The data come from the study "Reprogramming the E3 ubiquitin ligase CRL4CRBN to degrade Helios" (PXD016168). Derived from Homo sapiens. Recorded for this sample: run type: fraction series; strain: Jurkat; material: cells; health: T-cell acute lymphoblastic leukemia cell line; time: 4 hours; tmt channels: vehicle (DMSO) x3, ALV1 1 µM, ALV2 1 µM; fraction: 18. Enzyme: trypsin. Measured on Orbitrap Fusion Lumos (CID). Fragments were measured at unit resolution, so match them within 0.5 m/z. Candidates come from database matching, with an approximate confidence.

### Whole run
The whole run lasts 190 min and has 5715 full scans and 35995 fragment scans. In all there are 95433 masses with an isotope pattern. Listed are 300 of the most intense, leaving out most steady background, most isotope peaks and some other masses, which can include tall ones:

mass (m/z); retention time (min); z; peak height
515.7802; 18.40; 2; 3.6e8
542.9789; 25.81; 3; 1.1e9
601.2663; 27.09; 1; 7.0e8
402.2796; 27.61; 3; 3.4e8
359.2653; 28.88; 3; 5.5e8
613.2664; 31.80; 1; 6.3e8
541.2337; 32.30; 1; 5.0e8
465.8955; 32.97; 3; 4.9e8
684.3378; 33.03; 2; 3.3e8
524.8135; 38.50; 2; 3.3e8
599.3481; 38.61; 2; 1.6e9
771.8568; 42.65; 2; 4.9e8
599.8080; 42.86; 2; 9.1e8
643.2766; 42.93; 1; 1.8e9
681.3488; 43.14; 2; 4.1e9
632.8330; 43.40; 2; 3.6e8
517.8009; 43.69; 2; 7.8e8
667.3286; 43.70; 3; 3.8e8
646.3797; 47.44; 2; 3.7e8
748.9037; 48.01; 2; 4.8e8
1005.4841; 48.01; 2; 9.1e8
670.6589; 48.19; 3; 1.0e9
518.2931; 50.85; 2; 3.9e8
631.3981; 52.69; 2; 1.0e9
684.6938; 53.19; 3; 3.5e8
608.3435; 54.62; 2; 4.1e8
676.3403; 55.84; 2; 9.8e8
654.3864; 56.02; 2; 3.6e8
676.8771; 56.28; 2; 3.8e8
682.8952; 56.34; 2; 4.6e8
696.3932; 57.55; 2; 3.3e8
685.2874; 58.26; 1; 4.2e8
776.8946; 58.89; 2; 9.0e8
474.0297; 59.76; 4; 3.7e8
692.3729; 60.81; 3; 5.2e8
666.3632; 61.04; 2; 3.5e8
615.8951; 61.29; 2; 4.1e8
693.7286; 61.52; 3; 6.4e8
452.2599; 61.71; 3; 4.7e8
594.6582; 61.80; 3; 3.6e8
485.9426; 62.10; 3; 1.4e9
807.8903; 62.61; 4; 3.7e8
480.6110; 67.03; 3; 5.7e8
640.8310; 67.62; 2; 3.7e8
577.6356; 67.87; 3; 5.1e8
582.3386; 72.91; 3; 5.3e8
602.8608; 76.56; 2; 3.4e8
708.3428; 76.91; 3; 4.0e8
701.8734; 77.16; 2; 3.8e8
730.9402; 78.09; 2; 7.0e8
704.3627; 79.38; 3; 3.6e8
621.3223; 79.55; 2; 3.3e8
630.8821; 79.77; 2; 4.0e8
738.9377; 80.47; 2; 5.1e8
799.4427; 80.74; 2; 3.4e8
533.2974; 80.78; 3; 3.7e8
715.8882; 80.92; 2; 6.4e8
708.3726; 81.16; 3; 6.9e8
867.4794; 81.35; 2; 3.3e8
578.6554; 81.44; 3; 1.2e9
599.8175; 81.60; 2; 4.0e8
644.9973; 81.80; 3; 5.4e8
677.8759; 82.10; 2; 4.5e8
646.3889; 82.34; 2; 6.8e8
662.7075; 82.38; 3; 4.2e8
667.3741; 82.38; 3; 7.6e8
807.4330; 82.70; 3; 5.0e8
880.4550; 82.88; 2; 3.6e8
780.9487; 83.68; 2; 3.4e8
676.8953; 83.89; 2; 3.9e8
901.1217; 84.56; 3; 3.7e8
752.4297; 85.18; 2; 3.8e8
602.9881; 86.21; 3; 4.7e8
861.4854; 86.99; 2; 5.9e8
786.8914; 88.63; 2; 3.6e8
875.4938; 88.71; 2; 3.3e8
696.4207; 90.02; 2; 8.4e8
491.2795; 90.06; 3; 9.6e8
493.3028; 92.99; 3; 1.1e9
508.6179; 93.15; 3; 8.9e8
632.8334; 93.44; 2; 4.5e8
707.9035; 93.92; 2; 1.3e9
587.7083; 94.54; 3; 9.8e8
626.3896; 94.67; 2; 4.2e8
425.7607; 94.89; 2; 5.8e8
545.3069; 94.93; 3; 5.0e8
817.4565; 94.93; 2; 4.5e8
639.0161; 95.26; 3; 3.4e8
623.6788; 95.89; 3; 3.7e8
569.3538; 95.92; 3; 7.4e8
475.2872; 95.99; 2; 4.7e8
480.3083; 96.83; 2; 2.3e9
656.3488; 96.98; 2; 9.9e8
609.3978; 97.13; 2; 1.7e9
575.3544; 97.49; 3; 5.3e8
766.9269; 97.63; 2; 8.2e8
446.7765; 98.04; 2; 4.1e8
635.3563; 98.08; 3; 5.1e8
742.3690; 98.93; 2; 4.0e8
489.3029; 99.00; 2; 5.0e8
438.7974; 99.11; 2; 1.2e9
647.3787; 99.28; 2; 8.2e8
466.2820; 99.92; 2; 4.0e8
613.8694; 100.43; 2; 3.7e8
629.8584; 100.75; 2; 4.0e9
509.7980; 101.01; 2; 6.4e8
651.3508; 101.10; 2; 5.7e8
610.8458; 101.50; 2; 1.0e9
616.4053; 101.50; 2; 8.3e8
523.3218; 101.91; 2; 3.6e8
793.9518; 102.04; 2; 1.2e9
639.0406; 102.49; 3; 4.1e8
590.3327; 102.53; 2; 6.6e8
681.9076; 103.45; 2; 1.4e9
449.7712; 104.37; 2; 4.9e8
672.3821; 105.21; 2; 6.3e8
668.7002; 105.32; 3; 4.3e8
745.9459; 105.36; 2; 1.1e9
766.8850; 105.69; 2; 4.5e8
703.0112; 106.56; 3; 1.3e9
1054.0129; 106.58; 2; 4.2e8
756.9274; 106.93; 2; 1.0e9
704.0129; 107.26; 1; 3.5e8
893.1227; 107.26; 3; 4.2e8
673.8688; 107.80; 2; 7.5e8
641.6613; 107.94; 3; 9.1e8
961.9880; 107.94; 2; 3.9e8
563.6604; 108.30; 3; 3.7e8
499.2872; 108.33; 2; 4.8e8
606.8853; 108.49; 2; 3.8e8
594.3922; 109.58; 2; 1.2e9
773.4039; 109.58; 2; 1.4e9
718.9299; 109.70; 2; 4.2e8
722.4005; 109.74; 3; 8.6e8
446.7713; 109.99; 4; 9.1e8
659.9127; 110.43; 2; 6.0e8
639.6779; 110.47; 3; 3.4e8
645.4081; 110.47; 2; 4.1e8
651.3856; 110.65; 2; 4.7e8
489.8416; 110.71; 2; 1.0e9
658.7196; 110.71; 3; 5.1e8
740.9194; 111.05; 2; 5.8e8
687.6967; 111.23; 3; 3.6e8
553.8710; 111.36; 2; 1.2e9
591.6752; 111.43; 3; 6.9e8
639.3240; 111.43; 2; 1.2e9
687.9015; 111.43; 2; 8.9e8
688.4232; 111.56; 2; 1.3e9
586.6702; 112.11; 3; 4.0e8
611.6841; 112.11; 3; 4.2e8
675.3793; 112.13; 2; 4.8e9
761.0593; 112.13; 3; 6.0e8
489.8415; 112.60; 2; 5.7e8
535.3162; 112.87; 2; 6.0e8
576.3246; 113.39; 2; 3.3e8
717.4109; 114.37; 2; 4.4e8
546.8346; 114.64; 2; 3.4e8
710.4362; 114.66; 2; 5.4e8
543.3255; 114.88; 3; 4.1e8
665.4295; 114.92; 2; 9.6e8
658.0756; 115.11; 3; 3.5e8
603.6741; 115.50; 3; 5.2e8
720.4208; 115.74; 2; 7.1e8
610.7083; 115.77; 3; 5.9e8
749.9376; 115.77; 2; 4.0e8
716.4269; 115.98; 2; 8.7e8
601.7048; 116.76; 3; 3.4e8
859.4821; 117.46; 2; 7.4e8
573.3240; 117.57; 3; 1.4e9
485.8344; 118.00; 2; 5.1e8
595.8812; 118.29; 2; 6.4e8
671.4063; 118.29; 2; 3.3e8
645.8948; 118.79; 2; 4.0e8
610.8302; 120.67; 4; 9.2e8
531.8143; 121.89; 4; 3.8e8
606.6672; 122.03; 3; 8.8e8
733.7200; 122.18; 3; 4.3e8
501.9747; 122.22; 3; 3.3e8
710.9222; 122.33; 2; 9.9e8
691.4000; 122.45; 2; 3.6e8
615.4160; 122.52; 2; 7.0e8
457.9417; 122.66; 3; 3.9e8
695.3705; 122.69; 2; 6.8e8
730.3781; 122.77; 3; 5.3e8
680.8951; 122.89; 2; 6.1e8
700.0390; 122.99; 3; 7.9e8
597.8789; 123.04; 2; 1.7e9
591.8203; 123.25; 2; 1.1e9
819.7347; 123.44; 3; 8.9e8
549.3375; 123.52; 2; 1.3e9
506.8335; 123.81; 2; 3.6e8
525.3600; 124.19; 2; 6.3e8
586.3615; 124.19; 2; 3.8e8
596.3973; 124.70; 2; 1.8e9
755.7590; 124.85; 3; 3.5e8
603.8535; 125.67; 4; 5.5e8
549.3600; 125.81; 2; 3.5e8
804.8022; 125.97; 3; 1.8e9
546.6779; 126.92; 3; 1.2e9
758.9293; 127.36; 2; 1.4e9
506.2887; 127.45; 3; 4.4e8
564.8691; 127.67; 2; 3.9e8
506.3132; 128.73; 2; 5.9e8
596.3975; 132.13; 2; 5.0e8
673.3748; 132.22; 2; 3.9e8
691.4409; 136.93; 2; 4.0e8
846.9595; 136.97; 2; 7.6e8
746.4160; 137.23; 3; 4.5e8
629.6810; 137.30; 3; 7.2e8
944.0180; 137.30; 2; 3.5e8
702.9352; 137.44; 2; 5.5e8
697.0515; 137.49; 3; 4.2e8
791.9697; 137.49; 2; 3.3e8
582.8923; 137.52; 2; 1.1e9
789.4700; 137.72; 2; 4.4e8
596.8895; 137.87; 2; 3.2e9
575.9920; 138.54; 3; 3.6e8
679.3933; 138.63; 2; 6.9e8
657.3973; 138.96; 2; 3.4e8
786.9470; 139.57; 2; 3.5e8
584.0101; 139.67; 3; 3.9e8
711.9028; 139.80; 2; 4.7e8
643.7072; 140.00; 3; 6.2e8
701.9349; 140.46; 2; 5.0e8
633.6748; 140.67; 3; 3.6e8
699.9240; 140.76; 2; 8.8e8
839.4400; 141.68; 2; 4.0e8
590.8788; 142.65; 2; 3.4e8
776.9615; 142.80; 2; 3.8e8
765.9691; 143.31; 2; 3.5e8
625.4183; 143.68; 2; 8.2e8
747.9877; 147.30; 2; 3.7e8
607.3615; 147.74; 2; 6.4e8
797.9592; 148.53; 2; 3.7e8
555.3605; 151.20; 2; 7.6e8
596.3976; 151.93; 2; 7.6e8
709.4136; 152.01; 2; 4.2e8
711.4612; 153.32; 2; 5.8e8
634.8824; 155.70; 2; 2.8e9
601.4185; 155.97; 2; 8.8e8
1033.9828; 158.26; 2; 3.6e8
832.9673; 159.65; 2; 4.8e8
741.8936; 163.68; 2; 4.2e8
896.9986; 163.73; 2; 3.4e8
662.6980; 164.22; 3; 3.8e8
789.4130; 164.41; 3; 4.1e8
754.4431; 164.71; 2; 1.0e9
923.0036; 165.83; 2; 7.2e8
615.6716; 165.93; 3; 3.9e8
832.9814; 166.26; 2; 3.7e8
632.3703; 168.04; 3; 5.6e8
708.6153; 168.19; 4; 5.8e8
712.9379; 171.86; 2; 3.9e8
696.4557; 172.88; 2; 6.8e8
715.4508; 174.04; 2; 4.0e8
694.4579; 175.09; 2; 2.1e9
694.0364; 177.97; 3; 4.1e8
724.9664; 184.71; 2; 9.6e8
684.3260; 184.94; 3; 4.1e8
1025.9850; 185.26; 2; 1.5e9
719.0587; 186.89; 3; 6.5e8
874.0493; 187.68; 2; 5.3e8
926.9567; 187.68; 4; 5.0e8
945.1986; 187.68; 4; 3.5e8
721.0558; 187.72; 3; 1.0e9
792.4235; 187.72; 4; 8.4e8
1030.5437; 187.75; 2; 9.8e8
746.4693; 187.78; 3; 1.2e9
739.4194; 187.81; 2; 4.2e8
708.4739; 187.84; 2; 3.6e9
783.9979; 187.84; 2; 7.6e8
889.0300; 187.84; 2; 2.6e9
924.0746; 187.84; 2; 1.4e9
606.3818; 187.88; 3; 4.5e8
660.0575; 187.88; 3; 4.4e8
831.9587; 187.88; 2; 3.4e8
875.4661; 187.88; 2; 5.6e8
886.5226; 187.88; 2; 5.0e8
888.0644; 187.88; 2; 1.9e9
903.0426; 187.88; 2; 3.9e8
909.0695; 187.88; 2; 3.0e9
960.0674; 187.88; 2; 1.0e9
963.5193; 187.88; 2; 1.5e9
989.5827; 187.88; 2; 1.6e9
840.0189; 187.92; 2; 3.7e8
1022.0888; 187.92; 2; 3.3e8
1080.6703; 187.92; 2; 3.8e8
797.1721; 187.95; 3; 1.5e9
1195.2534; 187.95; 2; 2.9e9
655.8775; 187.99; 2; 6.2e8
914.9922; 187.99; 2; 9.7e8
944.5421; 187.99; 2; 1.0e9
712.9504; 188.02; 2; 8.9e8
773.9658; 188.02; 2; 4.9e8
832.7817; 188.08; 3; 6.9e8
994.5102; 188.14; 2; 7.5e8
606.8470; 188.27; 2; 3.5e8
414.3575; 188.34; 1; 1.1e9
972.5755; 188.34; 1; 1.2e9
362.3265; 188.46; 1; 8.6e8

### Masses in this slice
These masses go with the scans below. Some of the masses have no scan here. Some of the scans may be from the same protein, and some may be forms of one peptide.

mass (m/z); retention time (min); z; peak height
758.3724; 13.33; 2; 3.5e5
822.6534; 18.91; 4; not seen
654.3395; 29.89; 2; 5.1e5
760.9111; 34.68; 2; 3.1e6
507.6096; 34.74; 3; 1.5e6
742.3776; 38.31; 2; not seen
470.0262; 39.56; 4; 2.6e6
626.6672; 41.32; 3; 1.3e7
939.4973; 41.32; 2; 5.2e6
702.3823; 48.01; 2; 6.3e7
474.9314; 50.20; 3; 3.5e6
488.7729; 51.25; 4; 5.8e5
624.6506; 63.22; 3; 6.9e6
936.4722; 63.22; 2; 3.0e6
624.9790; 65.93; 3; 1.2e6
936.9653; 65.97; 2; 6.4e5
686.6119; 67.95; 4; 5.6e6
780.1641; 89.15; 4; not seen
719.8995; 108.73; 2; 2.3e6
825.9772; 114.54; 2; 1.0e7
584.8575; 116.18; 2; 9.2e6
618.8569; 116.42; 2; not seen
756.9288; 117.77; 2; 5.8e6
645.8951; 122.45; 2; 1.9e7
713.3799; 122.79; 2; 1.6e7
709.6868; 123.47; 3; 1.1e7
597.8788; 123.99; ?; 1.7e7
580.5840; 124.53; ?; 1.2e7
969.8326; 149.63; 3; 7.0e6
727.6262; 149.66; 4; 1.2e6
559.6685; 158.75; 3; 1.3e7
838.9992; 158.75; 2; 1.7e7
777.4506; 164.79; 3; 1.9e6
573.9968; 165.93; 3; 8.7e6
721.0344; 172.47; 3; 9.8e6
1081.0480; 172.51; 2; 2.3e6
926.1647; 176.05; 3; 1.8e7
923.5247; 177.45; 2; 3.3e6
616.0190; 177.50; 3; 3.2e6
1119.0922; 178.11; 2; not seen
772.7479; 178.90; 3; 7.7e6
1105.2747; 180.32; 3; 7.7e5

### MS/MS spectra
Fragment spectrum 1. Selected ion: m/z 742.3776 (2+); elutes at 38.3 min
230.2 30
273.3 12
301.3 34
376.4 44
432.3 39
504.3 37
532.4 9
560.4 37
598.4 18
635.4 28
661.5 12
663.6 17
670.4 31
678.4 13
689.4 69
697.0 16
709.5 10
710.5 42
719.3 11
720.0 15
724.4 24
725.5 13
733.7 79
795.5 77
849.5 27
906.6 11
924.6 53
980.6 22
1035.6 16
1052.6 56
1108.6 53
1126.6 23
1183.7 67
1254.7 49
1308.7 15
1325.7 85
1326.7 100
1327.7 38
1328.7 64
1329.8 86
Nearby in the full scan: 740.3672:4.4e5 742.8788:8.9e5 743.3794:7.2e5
First choice: [+229.1629]-AMQEC[+57.0215]MQK[+229.1629]
Conf.: high
From: Mitochondrial intermembrane space import and assembly protein 40 (CHCHD4, Q8N4Q1)
Assigned peaks:
273.3 → a1
301.3 → b1
376.4 → y1
432.3 → b2
504.3 → y2
532.4 → a3
560.4 → b3
635.4 → y3
661.5 → a4
689.4 → b4
733.7 → precursor-H2O++
795.5 → y4
849.5 → b5
906.6 → y5-H2O
924.6 → y5
980.6 → b6
1035.6 → y6-NH3
1052.6 → y6
1108.6 → b7
1183.7 → y7

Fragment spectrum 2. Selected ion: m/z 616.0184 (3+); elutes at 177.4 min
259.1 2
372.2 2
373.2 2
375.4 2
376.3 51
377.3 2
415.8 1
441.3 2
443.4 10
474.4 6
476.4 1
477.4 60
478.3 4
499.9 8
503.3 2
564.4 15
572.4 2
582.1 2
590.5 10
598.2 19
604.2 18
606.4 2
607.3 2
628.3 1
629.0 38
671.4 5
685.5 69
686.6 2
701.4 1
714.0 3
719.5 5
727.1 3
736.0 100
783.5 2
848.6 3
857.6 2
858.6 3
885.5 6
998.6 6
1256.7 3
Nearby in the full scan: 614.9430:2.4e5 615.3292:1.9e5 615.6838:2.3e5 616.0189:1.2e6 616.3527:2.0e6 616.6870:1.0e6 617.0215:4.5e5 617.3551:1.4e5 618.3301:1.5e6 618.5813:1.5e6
First choice: [+229.1629]-MIPENALEEITK[+229.1629]
Conf.: high
From: Nuclear receptor-binding protein (NRBP1, Q9UHY1)
Assigned peaks:
376.3 → y1
377.3 → y1 13C
443.4 → b6++
474.4 → b2
477.4 → y2
478.3 → y2 13C
499.9 → b7++
564.4 → b8++
590.5 → y3
629.0 → b9++
685.5 → b10++
719.5 → y4
727.1 → b11-H2O++
736.0 → b11++
848.6 → y5
885.5 → b6
998.6 → b7
1256.7 → b9

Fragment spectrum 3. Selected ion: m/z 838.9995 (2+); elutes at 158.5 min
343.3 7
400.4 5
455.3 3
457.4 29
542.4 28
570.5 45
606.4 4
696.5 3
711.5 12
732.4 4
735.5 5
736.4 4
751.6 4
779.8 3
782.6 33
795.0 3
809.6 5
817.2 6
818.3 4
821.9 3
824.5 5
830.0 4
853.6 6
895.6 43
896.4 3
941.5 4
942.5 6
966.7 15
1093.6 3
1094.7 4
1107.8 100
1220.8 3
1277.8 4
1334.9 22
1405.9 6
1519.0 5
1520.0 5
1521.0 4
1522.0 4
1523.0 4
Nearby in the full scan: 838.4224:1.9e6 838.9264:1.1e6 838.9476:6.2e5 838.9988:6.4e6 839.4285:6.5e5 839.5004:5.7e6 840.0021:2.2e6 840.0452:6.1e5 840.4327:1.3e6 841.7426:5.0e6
First choice: [+229.1629]-LGGIPDALPTVAAPR
Conf.: high
From: Programmed cell death protein 2-like (PDCD2L, Q9BRP1)
Assigned peaks:
400.4 → b2
457.4 → b3
542.4 → a4
570.5 → b4
711.5 → y7
782.6 → b6
824.5 → y8
830.0 → precursor-H2O++
853.6 → b7
895.6 → y9
896.4 → y9 13C
966.7 → b8
1107.8 → y11
1220.8 → y12
1277.8 → y13
1334.9 → b12 or y14
1405.9 → b13

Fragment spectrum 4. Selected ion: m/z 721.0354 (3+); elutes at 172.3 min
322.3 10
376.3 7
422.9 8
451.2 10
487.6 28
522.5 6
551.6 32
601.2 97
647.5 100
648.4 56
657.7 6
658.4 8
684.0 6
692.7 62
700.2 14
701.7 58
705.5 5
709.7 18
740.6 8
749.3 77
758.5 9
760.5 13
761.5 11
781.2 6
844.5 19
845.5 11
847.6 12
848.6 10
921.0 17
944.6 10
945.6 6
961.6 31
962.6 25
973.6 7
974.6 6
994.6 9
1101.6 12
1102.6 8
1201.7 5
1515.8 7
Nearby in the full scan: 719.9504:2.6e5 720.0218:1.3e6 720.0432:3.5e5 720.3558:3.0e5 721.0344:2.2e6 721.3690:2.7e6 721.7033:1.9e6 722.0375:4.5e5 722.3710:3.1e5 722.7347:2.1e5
First choice: [+229.1629]-GQNWEEQVNSLPEVFR
Conf.: high
From: Protein-L-histidine N-pros-methyltransferase (METTL9, Q9H1A3)
Assigned peaks:
322.3 → y2
422.9 → b5++
487.6 → b6++
551.6 → b7++
601.2 → b8++
647.5 → y5
648.4 → y5 13C
692.7 → b10-H2O++
701.7 → b10++
749.3 → b11-H2O++
760.5 → y6
844.5 → b5
845.5 → b5 13C
847.6 → y7
944.6 → y8-NH3
961.6 → y8
973.6 → b6
1101.6 → b7
1102.6 → b7 13C

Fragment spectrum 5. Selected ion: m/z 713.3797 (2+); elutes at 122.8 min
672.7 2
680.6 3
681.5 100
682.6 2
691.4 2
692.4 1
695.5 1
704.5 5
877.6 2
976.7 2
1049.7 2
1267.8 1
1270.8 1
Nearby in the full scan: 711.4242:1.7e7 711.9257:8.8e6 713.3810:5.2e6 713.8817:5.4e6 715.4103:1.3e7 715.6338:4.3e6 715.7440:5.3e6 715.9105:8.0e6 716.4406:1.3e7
First choice: [+229.1629]-FWNSIVM[+15.9949]QR
Conf.: fairly high
From: Coiled-coil-helix-coiled-coil-helix domain-containing protein 7 (CHCHD7, Q9BUK0)
Assigned peaks:
704.5 → precursor-H2O++
877.6 → b5
976.7 → b6

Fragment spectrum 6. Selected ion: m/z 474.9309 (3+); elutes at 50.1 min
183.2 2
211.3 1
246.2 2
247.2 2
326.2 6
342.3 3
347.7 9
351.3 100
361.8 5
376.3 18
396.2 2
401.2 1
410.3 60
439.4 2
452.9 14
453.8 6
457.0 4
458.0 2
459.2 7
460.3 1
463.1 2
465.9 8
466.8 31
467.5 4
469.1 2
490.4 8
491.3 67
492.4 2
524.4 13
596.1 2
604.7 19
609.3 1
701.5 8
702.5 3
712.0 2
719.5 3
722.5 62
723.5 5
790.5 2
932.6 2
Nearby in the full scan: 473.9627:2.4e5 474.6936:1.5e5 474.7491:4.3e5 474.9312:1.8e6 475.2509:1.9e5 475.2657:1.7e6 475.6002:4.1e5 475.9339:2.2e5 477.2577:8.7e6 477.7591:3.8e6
First choice: DVQHELPLDK[+229.1629]
Conf.: high
From: Complex I intermediate-associated protein 30, mitochondrial (NDUFAF1, Q9Y375)
Assigned peaks:
246.2 → y2++
326.2 → b3-NH3
351.3 → y4++
361.8 → b6++
376.3 → y1
410.3 → b7++
466.8 → b8++
469.1 → precursor-H2O+++
491.3 → y2
492.4 → y2 13C
524.4 → b9++
604.7 → y8++ or y3
609.3 → b5
701.5 → y4
702.5 → y4 13C
722.5 → b6
723.5 → b6 13C
932.6 → b8

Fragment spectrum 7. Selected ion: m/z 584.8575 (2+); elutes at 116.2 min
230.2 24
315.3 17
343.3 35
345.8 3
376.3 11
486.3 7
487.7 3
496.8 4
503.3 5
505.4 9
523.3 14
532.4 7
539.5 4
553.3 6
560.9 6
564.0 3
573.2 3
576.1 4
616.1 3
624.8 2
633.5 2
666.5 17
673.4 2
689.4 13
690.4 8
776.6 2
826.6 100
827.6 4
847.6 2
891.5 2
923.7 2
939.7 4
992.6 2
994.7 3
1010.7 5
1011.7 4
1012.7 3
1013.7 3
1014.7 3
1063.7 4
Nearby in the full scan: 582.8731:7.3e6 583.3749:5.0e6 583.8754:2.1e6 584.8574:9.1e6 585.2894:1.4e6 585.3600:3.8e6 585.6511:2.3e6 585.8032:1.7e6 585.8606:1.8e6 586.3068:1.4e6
First choice: [+229.1629]-LPLLPC[+57.0215]AR
Conf.: high
From: RCC1 domain-containing protein 1 (RCCD1, A6NED2)
Assigned peaks:
315.3 → a1
343.3 → b1
486.3 → y4-NH3
503.3 → y4
576.1 → precursor-H2O++
666.5 → b4
826.6 → y7
827.6 → y7 13C
923.7 → b6
994.7 → b7

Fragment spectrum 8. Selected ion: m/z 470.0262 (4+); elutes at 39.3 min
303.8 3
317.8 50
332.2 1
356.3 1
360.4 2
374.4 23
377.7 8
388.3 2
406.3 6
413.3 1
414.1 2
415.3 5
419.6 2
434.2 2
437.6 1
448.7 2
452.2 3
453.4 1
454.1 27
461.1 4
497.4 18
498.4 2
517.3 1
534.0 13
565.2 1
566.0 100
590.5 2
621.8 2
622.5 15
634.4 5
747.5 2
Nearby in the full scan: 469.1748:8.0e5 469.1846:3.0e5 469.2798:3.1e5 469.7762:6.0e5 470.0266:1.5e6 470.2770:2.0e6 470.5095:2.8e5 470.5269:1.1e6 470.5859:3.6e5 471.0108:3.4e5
First choice: [+229.1629]-APVHLPQRPEM[+15.9949]K[+229.1629]
Conf.: high
From: Bromodomain-containing protein 4 (BRD4, O60885)
Assigned peaks:
317.8 → b4++
374.4 → b5++
377.7 → y7+++
415.3 → y8+++
461.1 → y9+++
497.4 → b3
498.4 → b3 13C
566.0 → y7++
622.5 → y8++

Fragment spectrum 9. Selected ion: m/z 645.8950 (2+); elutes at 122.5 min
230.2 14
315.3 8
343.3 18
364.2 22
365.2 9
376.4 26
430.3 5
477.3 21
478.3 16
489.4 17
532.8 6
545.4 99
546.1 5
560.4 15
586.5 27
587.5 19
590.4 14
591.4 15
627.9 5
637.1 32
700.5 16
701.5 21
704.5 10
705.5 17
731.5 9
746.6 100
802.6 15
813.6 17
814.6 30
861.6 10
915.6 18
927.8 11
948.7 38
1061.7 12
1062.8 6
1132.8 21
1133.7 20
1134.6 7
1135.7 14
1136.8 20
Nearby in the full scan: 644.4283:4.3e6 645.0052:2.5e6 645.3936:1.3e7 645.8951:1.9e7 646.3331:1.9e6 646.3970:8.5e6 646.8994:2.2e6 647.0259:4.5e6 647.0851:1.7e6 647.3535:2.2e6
First choice: [+229.1629]-ISDWALK[+229.1629]
Conf.: high
From: E3 ubiquitin-protein ligase SHPRH (SHPRH, Q149N8)
Assigned peaks:
315.3 → a1
343.3 → b1
376.4 → y1
430.3 → b2
489.4 → y2
545.4 → b3
560.4 → y3
637.1 → precursor-H2O++
731.5 → b4
746.6 → y4
802.6 → b5
861.6 → y5
915.6 → b6
948.7 → y6

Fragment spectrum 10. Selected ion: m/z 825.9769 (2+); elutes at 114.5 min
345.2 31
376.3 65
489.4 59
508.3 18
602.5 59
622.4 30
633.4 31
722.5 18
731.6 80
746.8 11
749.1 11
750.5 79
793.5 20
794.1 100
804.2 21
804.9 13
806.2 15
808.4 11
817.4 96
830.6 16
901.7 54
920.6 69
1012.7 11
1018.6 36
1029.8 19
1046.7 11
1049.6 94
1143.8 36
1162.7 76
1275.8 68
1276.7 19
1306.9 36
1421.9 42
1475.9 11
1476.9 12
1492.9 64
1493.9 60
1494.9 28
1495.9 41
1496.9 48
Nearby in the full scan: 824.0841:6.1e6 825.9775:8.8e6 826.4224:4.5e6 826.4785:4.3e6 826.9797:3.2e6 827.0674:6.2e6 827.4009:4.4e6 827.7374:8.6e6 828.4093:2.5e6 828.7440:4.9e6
First choice: [+229.1629]-DYNQAVEILK[+229.1629]
Conf.: high
From: Intraflagellar transport protein 88 homolog (IFT88, Q13099)
Assigned peaks:
345.2 → b1
376.3 → y1
489.4 → y2
508.3 → b2
602.5 → y3
622.4 → b3
722.5 → a4
731.6 → y4
750.5 → b4
793.5 → a5
817.4 → precursor-H2O++
830.6 → y5
901.7 → y6
920.6 → b6
1012.7 → y7-NH3
1029.8 → y7
1049.6 → b7
1143.8 → y8
1162.7 → b8
1275.8 → b9
1276.7 → b9 13C
1306.9 → y9

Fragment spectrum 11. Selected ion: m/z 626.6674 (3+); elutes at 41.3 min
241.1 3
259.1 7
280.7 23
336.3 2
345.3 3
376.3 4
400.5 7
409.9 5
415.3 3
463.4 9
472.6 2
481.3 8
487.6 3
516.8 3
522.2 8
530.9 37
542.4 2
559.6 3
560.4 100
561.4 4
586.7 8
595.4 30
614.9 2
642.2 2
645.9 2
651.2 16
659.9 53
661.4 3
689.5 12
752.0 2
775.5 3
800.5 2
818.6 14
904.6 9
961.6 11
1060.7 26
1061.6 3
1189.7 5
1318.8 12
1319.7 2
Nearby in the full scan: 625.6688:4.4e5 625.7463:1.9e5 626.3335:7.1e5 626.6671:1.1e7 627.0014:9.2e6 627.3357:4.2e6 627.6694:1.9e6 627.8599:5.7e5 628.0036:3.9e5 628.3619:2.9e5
First choice: [+229.1629]-GISSSNEGVEEPSK[+229.1629]
Conf.: high
From: CDKN2A-interacting protein (CDKN2AIP, Q9NXV6)
Assigned peaks:
280.7 → y3++
345.3 → y4++
376.3 → y1
400.5 → b2
409.9 → y5++
463.4 → y2
481.3 → b8++
530.9 → b9++
560.4 → y3
561.4 → y3 13C
595.4 → b10++
651.2 → b11-H2O++
659.9 → b11++
661.4 → b5
689.5 → y4
775.5 → b6
818.6 → y5
904.6 → b7
961.6 → b8
1060.7 → b9
1061.6 → b9 13C
1189.7 → b10
1318.8 → b11
1319.7 → b11 13C

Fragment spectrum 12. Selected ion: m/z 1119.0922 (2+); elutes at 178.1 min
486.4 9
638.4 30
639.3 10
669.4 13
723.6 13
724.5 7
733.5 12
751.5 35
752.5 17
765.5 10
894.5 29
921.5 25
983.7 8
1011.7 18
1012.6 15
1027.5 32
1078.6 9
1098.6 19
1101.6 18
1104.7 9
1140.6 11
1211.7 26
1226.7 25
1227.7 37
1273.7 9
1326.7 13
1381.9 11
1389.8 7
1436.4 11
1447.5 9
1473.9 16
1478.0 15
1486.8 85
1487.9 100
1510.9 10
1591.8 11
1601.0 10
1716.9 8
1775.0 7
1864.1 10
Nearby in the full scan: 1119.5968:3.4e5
First choice: [+229.1629]-FSSSLPYPNNLNSVLAER
Conf.: low
From: Inhibitor of nuclear factor kappa-B kinase subunit beta (IKBKB, O14920), if the peptide is right
Assigned peaks:
638.4 → b4
639.3 → b4 13C
723.6 → a5
733.5 → b5-H2O
751.5 → b5
752.5 → b5 13C
983.7 → a7
1011.7 → b7
1012.6 → b7 13C
1226.7 → y11
1389.8 → y12
1486.8 → y13

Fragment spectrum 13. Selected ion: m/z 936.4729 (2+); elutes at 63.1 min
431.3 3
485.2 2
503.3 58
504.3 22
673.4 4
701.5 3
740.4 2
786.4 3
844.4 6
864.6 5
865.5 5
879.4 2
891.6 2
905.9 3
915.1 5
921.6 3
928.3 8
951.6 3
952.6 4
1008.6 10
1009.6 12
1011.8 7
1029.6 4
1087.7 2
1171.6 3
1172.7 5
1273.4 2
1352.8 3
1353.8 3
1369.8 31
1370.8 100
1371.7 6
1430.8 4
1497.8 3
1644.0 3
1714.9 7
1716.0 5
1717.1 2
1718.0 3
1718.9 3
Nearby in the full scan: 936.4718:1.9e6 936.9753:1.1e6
First choice: [+229.1629]-GTDPTYGPNGC[+57.0215]FK[+229.1629]
Conf.: fairly high
From: Inhibitor of nuclear factor kappa-B kinase subunit beta (IKBKB, O14920)
Assigned peaks:
485.2 → b3-H2O
503.3 → b3
504.3 → b3 13C
673.4 → a5
701.5 → b5
740.4 → y4
864.6 → b6
921.6 → b7
951.6 → y6
1008.6 → y7
1172.7 → b10-NH3
1352.8 → y10-NH3
1369.8 → y10

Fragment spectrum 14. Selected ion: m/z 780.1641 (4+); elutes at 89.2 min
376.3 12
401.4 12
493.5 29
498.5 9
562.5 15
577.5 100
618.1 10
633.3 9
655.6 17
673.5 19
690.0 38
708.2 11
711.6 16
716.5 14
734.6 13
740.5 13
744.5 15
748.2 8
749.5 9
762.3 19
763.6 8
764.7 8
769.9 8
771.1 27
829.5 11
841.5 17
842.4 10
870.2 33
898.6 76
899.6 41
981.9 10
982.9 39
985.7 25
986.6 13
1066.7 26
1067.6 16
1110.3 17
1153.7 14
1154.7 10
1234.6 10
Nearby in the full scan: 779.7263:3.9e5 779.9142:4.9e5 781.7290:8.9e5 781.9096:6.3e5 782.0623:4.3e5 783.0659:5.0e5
First choice: [+229.1629]-SVEQPQPPPPPPEEPGAPAPSPAAADK[+229.1629] picked at isotope +1
Conf.: fairly high
From: Histone-lysine N-methyltransferase 2C (KMT2C, Q8NEZ4)
Assigned peaks:
376.3 → y1
401.4 → y6++
493.5 → y8++
498.5 → b7++
562.5 → y3
577.5 → y10++
633.3 → y4
673.5 → b4
690.0 → y13++
870.2 → b14++
898.6 → b6
899.6 → b6 13C
982.9 → b17++
985.7 → y8
986.6 → y8 13C
1066.7 → b19++
1110.3 → y21++
1153.7 → y10
1154.7 → y10 13C

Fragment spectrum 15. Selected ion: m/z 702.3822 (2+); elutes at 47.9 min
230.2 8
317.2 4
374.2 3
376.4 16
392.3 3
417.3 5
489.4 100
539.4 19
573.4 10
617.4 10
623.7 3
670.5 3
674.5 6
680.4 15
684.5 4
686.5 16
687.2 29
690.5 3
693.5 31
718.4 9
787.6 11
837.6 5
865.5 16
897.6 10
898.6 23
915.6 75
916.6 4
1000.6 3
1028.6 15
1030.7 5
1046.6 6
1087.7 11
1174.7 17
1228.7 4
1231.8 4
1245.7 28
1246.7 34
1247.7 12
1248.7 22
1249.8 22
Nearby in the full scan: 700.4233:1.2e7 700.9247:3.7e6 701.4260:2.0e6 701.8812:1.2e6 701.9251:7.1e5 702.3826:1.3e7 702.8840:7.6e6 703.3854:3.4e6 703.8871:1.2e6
First choice: [+229.1629]-SGDQTFYK[+229.1629]
Conf.: high
From: Programmed cell death protein 2-like (PDCD2L, Q9BRP1)
Assigned peaks:
317.2 → b1
374.2 → b2
376.4 → y1
489.4 → b3
539.4 → y2
617.4 → b4
686.5 → y3
690.5 → a5
693.5 → precursor-H2O++
718.4 → b5
787.6 → y4
837.6 → a6
865.5 → b6
897.6 → y5-H2O
898.6 → y5-NH3
915.6 → y5
916.6 → y5 13C
1000.6 → a7
1028.6 → b7
1030.7 → y6
1087.7 → y7

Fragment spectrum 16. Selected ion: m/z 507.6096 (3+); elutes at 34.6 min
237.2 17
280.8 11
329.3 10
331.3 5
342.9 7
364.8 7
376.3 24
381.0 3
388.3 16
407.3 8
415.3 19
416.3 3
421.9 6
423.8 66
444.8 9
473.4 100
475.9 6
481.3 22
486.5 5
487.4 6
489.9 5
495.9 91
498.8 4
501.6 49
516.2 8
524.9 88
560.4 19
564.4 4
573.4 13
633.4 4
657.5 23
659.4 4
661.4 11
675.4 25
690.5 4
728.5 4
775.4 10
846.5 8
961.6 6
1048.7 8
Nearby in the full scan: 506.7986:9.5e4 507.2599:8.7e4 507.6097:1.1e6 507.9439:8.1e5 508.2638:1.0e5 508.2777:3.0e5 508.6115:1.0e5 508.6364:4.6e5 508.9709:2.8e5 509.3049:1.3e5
First choice: [+229.1629]-SALC[+57.0215]NADSPK[+229.1629]
Conf.: high
From: Sister chromatid cohesion protein PDS5 homolog A (PDS5A, Q29RF7)
Assigned peaks:
237.2 → y2++
280.8 → y3++
331.3 → b4++
364.8 → y5-H2O++
376.3 → y1
388.3 → b2 or b5++
421.9 → y6-H2O++
423.8 → b6++
473.4 → y2
481.3 → b7++
501.6 → precursor-H2O+++
524.9 → b8++
560.4 → y3
564.4 → b9-H2O++
573.4 → b9++
633.4 → a4
657.5 → y4-H2O
661.4 → b4
675.4 → y4
728.5 → y5-H2O
775.4 → b5
846.5 → b6
961.6 → b7
1048.7 → b8

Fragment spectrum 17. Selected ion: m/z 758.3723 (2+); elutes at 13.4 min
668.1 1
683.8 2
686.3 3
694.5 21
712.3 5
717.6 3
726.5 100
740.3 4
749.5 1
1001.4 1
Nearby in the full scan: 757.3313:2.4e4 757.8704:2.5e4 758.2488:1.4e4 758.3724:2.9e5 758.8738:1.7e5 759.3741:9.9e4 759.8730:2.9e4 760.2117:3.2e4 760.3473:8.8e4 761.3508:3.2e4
First choice: [+229.1629]-AM[+15.9949]QEC[+57.0215]M[+15.9949]QK[+229.1629]
Conf.: low
From: Mitochondrial intermembrane space import and assembly protein 40 (CHCHD4, Q8N4Q1), if the peptide is right
Assigned peaks: nothing assigned

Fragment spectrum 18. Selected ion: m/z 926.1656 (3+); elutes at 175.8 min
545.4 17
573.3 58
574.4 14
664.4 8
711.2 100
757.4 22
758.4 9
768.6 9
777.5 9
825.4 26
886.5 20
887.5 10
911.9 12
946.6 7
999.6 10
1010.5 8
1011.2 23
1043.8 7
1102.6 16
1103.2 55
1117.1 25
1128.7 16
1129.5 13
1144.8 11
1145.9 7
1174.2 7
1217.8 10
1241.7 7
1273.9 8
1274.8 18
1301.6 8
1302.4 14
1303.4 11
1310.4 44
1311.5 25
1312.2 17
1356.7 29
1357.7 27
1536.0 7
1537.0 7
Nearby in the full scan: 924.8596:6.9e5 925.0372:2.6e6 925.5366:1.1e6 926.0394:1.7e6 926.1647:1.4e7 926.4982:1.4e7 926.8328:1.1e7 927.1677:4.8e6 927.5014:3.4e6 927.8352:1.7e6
First choice: [+229.1629]-NSNPDEIEIDFETLK[+229.1629]PSTLR
Conf.: high
From: Bromodomain-containing protein 4 (BRD4, O60885)
Assigned peaks:
545.4 → b3
573.3 → y5
574.4 → y5 13C
711.2 → y10++
757.4 → b5
758.4 → b5 13C
768.6 → y11++
825.4 → y12++
886.5 → b6
887.5 → b6 13C
999.6 → b7
1010.5 → y15++
1043.8 → y7
1102.6 → b15++
1117.1 → y17++
1128.7 → b8
1129.5 → b8 13C
1144.8 → y8
1145.9 → y8 13C
1241.7 → b9
1273.9 → y9
1301.6 → b19++
1356.7 → b10
1357.7 → b10 13C
1536.0 → y11
1537.0 → y11 13C

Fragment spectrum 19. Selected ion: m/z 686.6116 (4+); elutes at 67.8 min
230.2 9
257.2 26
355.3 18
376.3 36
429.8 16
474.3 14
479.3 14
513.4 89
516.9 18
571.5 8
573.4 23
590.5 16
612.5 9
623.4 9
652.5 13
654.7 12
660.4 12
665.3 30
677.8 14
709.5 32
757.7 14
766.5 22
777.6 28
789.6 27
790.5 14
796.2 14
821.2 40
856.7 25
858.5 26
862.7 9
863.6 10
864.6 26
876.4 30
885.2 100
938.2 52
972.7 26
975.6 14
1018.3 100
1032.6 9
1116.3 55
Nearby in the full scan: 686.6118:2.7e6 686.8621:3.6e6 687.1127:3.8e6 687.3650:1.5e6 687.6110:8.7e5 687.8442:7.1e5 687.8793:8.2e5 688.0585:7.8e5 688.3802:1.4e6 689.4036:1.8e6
First choice: [+229.1629]-EDVSESVGASGQRPVFC[+57.0215]PVHK[+229.1629]
Conf.: high
From: E3 ubiquitin-protein ligase TRIM33 (TRIM33, Q9UPN9)
Assigned peaks:
257.2 → y2++
355.3 → y4++
376.3 → y1
474.3 → b2
513.4 → y2
516.9 → b8++
571.5 → y13+++
573.4 → b3
590.5 → y14+++
612.5 → y3
623.4 → y15+++
652.5 → y16+++
660.4 → b4
709.5 → y4
757.7 → b13-H2O++ or y19+++
766.5 → b13++
777.6 → y11++
789.6 → b5
790.5 → b5 13C
821.2 → y12++
856.7 → y13++
858.5 → b6-H2O
864.6 → b15++
876.4 → b6
885.2 → y14++
938.2 → b16++
975.6 → b7
1018.3 → b17++
1032.6 → b8
1116.3 → b19++

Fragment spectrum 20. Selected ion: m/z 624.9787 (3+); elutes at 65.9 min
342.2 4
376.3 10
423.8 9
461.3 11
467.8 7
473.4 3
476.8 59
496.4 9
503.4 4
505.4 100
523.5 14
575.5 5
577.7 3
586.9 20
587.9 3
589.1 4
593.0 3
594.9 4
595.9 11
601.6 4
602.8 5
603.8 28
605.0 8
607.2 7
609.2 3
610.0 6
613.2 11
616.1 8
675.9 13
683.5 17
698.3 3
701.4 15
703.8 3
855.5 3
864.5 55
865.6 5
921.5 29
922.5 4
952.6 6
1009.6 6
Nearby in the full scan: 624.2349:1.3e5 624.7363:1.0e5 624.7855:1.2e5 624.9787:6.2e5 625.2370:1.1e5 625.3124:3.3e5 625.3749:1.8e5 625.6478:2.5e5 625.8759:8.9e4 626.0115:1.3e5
Compared with scan 13, the neutral mass is about 0.98 Da heavier. The peaks in common include that scan's b3, b5, b6 and b7.
First choice: [+229.1629]-GTDPTYGPN[+0.9840]GC[+57.0215]FK[+229.1629]
Conf.: fairly high
From: Inhibitor of nuclear factor kappa-B kinase subunit beta (IKBKB, O14920)
Assigned peaks:
342.2 → y3++
376.3 → y1
423.8 → b6-H2O++
461.3 → b7++
476.8 → y6++
503.4 → b3
505.4 → y7++ or y2-H2O
523.5 → y2
586.9 → y8++ or b10-H2O++
595.9 → b10++
675.9 → b11++
683.5 → y3
701.4 → b5
855.5 → y5
864.5 → b6
865.6 → b6 13C
921.5 → b7
922.5 → b7 13C
952.6 → y6
1009.6 → y7

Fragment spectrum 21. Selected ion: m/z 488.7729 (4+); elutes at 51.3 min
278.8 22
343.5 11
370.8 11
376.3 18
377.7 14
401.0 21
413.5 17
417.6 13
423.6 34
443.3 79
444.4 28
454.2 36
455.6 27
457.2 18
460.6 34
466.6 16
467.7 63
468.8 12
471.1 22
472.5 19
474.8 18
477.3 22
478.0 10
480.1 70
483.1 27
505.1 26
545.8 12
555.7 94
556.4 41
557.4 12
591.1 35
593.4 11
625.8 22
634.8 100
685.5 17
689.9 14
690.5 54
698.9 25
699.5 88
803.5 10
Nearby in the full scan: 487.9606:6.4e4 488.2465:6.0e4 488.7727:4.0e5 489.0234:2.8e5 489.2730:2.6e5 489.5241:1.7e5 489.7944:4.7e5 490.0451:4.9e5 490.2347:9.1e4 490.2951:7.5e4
First choice: [+229.1629]-NVIESATVC[+57.0215]HLRPAR
Conf.: high
From: E3 ubiquitin-protein ligase SHPRH (SHPRH, Q149N8)
Assigned peaks:
343.5 → y3 or b4++
370.8 → y9+++
423.6 → y11+++
443.3 → b2
444.4 → b2 13C
455.6 → y7++
466.6 → y12+++
505.1 → y8++
555.7 → y9++
591.1 → y10++
593.4 → b9-H2O++ or b14+++
634.8 → y11++
685.5 → b4
698.9 → y12++

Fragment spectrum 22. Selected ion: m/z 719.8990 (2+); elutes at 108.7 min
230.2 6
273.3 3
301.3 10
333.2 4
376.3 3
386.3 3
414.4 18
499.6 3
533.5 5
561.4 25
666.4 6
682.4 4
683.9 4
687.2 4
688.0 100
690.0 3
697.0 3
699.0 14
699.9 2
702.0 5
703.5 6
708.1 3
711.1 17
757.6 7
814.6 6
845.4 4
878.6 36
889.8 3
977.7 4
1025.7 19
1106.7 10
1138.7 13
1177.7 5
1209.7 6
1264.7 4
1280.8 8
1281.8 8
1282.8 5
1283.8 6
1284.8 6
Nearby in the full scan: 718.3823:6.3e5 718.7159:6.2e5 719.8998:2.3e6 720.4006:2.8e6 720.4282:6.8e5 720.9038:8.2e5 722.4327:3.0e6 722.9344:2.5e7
First choice: [+229.1629]-ALFPVGYEASR
Conf.: high
From: Histone-lysine N-methyltransferase 2C (KMT2C, Q8NEZ4)
Assigned peaks:
273.3 → a1
301.3 → b1
333.2 → y3
386.3 → a2
414.4 → b2
533.5 → a3
561.4 → b3
682.4 → y6
711.1 → precursor-H2O++
757.6 → b5
814.6 → b6
878.6 → y8
977.7 → b7
1025.7 → y9
1106.7 → b8
1138.7 → y10
1177.7 → b9
1264.7 → b10

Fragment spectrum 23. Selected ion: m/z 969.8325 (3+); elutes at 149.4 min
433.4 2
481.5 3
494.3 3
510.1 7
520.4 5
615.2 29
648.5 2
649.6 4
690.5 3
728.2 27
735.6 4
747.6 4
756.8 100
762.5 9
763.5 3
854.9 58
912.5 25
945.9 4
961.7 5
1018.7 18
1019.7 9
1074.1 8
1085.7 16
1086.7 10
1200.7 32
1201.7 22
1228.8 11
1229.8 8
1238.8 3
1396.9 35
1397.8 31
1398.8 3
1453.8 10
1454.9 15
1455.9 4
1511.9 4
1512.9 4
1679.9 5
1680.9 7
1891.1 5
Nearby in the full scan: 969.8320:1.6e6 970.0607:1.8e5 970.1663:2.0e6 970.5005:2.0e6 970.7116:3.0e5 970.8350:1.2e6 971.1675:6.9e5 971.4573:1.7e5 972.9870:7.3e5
First choice: [+229.1629]-C[+57.0215]ENEPLLDPVGPEPLGPESQSGK[+229.1629]
Conf.: high
From: R3H and coiled-coil domain-containing protein 1 (R3HCC1, Q9Y3T6)
Assigned peaks:
433.4 → y2
481.5 → y7++
510.1 → y8++
520.4 → y3
615.2 → y10++
648.5 → y4
649.6 → b9++
728.2 → y12++
735.6 → y5
747.6 → y13-H2O++
756.8 → y13++
762.5 → b4
763.5 → b4 13C
854.9 → y15++
912.5 → y16++
945.9 → b15++
961.7 → y7
1018.7 → y8
1019.7 → y8 13C
1074.1 → y19++
1085.7 → b7
1086.7 → b7 13C
1200.7 → b8
1201.7 → b8 13C
1228.8 → y10
1229.8 → y10 13C
1396.9 → b10
1397.8 → b10 13C
1453.8 → b11
1454.9 → y12
1455.9 → y12 13C
1511.9 → y13
1512.9 → y13 13C
1679.9 → b13
1680.9 → b13 13C

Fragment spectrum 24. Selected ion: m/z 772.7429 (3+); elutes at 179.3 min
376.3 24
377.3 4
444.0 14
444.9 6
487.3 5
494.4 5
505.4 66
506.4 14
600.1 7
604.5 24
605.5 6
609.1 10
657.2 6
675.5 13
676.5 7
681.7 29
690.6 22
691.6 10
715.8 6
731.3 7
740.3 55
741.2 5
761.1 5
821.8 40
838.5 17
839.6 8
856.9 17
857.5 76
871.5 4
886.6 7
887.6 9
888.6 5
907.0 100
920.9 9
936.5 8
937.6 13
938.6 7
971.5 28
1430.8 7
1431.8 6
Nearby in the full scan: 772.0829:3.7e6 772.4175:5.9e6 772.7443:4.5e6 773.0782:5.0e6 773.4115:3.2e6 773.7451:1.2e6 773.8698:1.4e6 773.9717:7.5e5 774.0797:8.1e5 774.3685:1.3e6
First choice: [+229.1629]-AVTC[+57.0215]GPWNTYVYAVEK[+229.1629]
Conf.: fairly high
From: RCC1 domain-containing protein 1 (RCCD1, A6NED2)
Assigned peaks:
376.3 → y1
377.3 → y1 13C
487.3 → y2-H2O
505.4 → y2
506.4 → y2 13C
604.5 → y3
605.5 → y3 13C
609.1 → b9++
675.5 → y4
676.5 → y4 13C
690.6 → b10++
740.3 → b11++
821.8 → b12++
838.5 → y5
839.6 → y5 13C
856.9 → b13++
937.6 → y6
938.6 → y6 13C

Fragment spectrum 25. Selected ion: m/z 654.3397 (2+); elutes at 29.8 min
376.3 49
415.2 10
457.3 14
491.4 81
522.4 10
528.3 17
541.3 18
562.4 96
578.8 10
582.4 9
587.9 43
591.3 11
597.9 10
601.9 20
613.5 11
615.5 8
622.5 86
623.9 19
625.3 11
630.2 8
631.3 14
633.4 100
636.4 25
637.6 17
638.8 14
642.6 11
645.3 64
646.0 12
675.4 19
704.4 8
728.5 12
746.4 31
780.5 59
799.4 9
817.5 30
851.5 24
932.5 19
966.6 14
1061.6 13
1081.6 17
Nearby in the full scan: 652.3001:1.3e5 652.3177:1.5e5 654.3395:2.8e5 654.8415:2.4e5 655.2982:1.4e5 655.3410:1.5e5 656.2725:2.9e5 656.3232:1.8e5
First choice: LLDDAM[+15.9949]AADK[+229.1629]
Conf.: high
From: Glyoxalase domain-containing protein 4 (GLOD4, Q9HC38)
Assigned peaks:
376.3 → y1
457.3 → b4
491.4 → y2
528.3 → b5
541.3 → y8++
562.4 → y3
597.9 → y9++
633.4 → y4
645.3 → precursor-H2O++
675.4 → b6
728.5 → b7-H2O
746.4 → b7
780.5 → y5
799.4 → b8-H2O
817.5 → b8
851.5 → y6
932.5 → b9
966.6 → y7
1081.6 → y8

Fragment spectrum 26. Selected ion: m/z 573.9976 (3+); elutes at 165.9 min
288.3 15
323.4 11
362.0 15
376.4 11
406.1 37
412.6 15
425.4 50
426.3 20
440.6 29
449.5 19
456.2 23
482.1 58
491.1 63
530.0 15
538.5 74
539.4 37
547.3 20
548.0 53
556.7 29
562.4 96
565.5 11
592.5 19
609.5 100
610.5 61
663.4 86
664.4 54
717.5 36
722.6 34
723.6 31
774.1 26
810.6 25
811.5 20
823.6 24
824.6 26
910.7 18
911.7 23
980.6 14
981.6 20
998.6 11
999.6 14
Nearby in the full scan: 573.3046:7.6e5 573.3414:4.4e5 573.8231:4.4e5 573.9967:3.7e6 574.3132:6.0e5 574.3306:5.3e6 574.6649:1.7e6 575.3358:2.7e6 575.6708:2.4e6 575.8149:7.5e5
First choice: [+229.1629]-AFSQFSTLALHLR
Conf.: high
From: Zinc finger protein OZF (ZNF146, Q15072)
Assigned peaks:
288.3 → y2
362.0 → y6++
412.6 → y7++
425.4 → y3
426.3 → y3 13C
449.5 → b6++
456.2 → y8++
491.1 → b7-H2O++
538.5 → y4
547.3 → b8-H2O++
556.7 → b8++
609.5 → y5
663.4 → b4
722.6 → y6
810.6 → b5
823.6 → y7
910.7 → y8
980.6 → b7-H2O
981.6 → b7-NH3
998.6 → b7

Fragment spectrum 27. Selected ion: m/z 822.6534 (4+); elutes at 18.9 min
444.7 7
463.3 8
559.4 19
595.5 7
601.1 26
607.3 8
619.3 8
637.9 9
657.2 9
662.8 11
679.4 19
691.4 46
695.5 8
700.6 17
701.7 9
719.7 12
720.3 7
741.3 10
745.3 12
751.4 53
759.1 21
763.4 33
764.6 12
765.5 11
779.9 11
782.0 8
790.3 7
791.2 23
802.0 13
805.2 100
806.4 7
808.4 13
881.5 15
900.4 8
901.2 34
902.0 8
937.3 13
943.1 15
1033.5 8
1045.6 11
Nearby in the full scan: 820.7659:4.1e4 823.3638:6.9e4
First choice: no reliable match

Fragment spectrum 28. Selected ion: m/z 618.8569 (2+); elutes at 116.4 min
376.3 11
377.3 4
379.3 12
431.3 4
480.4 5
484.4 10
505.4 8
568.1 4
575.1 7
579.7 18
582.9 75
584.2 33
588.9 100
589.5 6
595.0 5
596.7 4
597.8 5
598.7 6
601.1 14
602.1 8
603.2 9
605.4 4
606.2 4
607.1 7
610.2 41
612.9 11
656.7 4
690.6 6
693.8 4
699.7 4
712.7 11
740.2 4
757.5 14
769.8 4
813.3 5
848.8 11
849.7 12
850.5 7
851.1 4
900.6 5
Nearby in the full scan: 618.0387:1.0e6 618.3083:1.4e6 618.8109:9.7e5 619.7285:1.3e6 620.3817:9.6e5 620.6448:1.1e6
First choice: unassigned

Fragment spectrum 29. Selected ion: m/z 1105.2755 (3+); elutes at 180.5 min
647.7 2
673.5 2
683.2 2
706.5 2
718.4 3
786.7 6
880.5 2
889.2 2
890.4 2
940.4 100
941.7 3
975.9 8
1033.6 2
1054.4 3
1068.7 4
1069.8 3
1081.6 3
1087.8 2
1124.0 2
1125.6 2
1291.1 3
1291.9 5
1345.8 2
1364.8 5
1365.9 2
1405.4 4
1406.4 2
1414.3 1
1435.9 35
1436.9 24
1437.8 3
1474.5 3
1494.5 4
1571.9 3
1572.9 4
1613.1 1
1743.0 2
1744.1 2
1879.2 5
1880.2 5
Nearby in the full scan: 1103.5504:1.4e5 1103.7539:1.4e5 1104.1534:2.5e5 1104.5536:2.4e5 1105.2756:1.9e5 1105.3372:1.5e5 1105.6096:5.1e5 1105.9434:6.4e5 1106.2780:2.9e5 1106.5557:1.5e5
First choice: [+229.1629]-QGSLPDIQGPAAAPPLPEPSLTDTQVQK[+229.1629]
Conf.: fairly high
From: Pleckstrin homology domain-containing family G member 2 (PLEKHG2, Q9H7P9)
Assigned peaks:
786.7 → y12++
940.4 → y15++ or b7
975.9 → y16++
1068.7 → b8
1069.8 → b8 13C
1124.0 → y20++
1125.6 → b9
1345.8 → y10
1364.8 → b12
1365.9 → b12 13C
1435.9 → b13
1436.9 → b13 13C
1571.9 → y12
1572.9 → y12 13C
1743.0 → b16
1744.1 → b16 13C
1879.2 → y15
1880.2 → y15 13C

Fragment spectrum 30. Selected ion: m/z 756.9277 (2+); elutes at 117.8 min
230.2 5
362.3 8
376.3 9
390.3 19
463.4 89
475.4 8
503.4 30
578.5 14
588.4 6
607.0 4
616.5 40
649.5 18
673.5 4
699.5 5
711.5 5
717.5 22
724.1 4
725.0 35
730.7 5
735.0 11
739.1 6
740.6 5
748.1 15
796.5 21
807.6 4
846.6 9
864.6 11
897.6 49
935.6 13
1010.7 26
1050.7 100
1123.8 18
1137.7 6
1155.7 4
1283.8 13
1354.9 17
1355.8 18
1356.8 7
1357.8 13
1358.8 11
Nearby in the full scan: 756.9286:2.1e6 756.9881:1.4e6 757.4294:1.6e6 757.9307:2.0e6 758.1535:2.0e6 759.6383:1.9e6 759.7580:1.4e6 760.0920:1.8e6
First choice: [+229.1629]-C[+57.0215]LITFADSK[+229.1629]
Conf.: high
From: Zinc finger protein 576 (ZNF576, Q9H609)
Assigned peaks:
362.3 → a1
376.3 → y1
390.3 → b1
463.4 → y2
475.4 → a2
503.4 → b2
578.5 → y3
588.4 → a3
616.5 → b3
649.5 → y4
699.5 → b4-H2O
717.5 → b4
748.1 → precursor-H2O++
796.5 → y5
846.6 → b5-H2O
864.6 → b5
897.6 → y6
935.6 → b6
1010.7 → y7
1050.7 → b7
1123.8 → y8
1137.7 → b8

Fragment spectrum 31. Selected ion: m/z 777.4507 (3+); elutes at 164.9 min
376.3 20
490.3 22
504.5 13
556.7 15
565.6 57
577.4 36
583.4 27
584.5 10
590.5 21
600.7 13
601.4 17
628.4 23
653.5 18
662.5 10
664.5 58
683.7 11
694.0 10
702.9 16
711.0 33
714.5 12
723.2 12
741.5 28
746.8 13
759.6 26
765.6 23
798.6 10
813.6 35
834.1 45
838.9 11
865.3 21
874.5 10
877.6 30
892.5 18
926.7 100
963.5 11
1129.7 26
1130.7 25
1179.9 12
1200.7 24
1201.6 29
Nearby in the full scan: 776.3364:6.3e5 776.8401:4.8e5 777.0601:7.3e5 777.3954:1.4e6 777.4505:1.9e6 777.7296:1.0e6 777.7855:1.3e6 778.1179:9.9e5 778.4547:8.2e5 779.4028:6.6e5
First choice: [+229.1629]-SGIGAVVLPGVSTADISSNK[+229.1629]
Conf.: high
From: Histone-lysine N-methyltransferase 2C (KMT2C, Q8NEZ4)
Assigned peaks:
376.3 → y1
490.3 → y2
577.4 → y3
590.5 → b11++
664.5 → y4
694.0 → y12-H2O++
702.9 → y12++
711.0 → b14-H2O++
714.5 → b6
759.6 → y13++ or y5-H2O
813.6 → b7
834.1 → b16++
874.5 → y6-H2O
877.6 → b17++
892.5 → y6
926.7 → b8
963.5 → y7
1179.9 → b11

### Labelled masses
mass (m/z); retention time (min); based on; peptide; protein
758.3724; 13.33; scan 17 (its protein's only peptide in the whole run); [+229.1629]-AM[+15.9949]QEC[+57.0215]M[+15.9949]QK[+229.1629] (uncertain); CHCHD4, if the peptide is right (rests on one peptide)
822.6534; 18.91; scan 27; unknown; -
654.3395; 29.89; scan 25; LLDDAM[+15.9949]AADK[+229.1629]; GLOD4
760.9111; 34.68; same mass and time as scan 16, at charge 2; [+229.1629]-SALC[+57.0215]NADSPK[+229.1629]; PDS5A
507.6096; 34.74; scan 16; [+229.1629]-SALC[+57.0215]NADSPK[+229.1629]; PDS5A
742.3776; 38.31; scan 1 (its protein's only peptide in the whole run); [+229.1629]-AMQEC[+57.0215]MQK[+229.1629]; CHCHD4 (rests on one peptide)
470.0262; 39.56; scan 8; [+229.1629]-APVHLPQRPEM[+15.9949]K[+229.1629]; BRD4
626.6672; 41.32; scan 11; [+229.1629]-GISSSNEGVEEPSK[+229.1629]; CDKN2AIP
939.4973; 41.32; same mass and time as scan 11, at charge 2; [+229.1629]-GISSSNEGVEEPSK[+229.1629]; CDKN2AIP
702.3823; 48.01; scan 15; [+229.1629]-SGDQTFYK[+229.1629]; PDCD2L
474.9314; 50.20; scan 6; DVQHELPLDK[+229.1629]; NDUFAF1
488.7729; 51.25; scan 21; [+229.1629]-NVIESATVC[+57.0215]HLRPAR; SHPRH
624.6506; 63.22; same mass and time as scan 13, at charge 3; [+229.1629]-GTDPTYGPNGC[+57.0215]FK[+229.1629]; IKBKB
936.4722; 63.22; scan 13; [+229.1629]-GTDPTYGPNGC[+57.0215]FK[+229.1629]; IKBKB
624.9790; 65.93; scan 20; [+229.1629]-GTDPTYGPN[+0.9840]GC[+57.0215]FK[+229.1629]; IKBKB
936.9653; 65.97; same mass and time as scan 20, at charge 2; [+229.1629]-GTDPTYGPN[+0.9840]GC[+57.0215]FK[+229.1629]; IKBKB
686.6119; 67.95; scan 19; [+229.1629]-EDVSESVGASGQRPVFC[+57.0215]PVHK[+229.1629]; TRIM33
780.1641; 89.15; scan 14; [+229.1629]-SVEQPQPPPPPPEEPGAPAPSPAAADK[+229.1629] picked at isotope +1; KMT2C
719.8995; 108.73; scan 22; [+229.1629]-ALFPVGYEASR; KMT2C
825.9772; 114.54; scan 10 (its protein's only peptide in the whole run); [+229.1629]-DYNQAVEILK[+229.1629]; IFT88 (rests on one peptide)
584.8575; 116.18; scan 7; [+229.1629]-LPLLPC[+57.0215]AR; RCCD1
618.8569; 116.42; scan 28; unknown; -
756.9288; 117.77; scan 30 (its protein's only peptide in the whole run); [+229.1629]-C[+57.0215]LITFADSK[+229.1629]; ZNF576 (rests on one peptide)
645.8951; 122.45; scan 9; [+229.1629]-ISDWALK[+229.1629]; SHPRH
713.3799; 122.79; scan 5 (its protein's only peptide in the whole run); [+229.1629]-FWNSIVM[+15.9949]QR; CHCHD7 (rests on one peptide)
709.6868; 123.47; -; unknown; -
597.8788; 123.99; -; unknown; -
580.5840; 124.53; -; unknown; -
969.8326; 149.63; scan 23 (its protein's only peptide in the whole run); [+229.1629]-C[+57.0215]ENEPLLDPVGPEPLGPESQSGK[+229.1629]; R3HCC1 (rests on one peptide)
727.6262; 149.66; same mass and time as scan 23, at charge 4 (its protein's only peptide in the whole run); [+229.1629]-C[+57.0215]ENEPLLDPVGPEPLGPESQSGK[+229.1629]; R3HCC1 (rests on one peptide)
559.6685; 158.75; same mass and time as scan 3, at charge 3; [+229.1629]-LGGIPDALPTVAAPR; PDCD2L
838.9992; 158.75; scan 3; [+229.1629]-LGGIPDALPTVAAPR; PDCD2L
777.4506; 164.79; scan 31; [+229.1629]-SGIGAVVLPGVSTADISSNK[+229.1629]; KMT2C
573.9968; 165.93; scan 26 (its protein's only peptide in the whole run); [+229.1629]-AFSQFSTLALHLR; ZNF146 (rests on one peptide)
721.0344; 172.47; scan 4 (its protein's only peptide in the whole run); [+229.1629]-GQNWEEQVNSLPEVFR; METTL9 (rests on one peptide)
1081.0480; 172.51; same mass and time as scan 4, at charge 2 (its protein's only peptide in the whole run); [+229.1629]-GQNWEEQVNSLPEVFR; METTL9 (rests on one peptide)
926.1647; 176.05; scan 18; [+229.1629]-NSNPDEIEIDFETLK[+229.1629]PSTLR; BRD4
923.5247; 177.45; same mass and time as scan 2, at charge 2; [+229.1629]-MIPENALEEITK[+229.1629]; NRBP1
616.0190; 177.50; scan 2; [+229.1629]-MIPENALEEITK[+229.1629]; NRBP1
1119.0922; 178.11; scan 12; [+229.1629]-FSSSLPYPNNLNSVLAER (uncertain); IKBKB, if the peptide is right
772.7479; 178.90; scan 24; [+229.1629]-AVTC[+57.0215]GPWNTYVYAVEK[+229.1629]; RCCD1
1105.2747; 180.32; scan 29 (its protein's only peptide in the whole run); [+229.1629]-QGSLPDIQGPAAAPPLPEPSLTDTQVQK[+229.1629]; PLEKHG2 (rests on one peptide)

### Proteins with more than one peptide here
- Scans 3 and 15: 2 peptides of Programmed cell death protein 2-like (PDCD2L, Q9BRP1). These scans cover residues 32-46 and 245-252 of its 358 residues.
- Scans 7 and 24: 2 peptides of RCC1 domain-containing protein 1 (RCCD1, A6NED2). These scans cover residues 134-141 and 358-373 of its 376 residues.
- Scans 8 and 18: 2 peptides of Bromodomain-containing protein 4 (BRD4, O60885). These scans cover residues 646-665 and 1142-1153 of its 1362 residues.
- Scans 9 and 21: 2 peptides of E3 ubiquitin-protein ligase SHPRH (SHPRH, Q149N8). These scans cover residues 952-958 and 1221-1235 of its 1683 residues.
- Scans 14, 22 and 31: 3 peptides of Histone-lysine N-methyltransferase 2C (KMT2C, Q8NEZ4). These scans cover residues 8-34, 914-933 and 4574-4584 of its 4911 residues.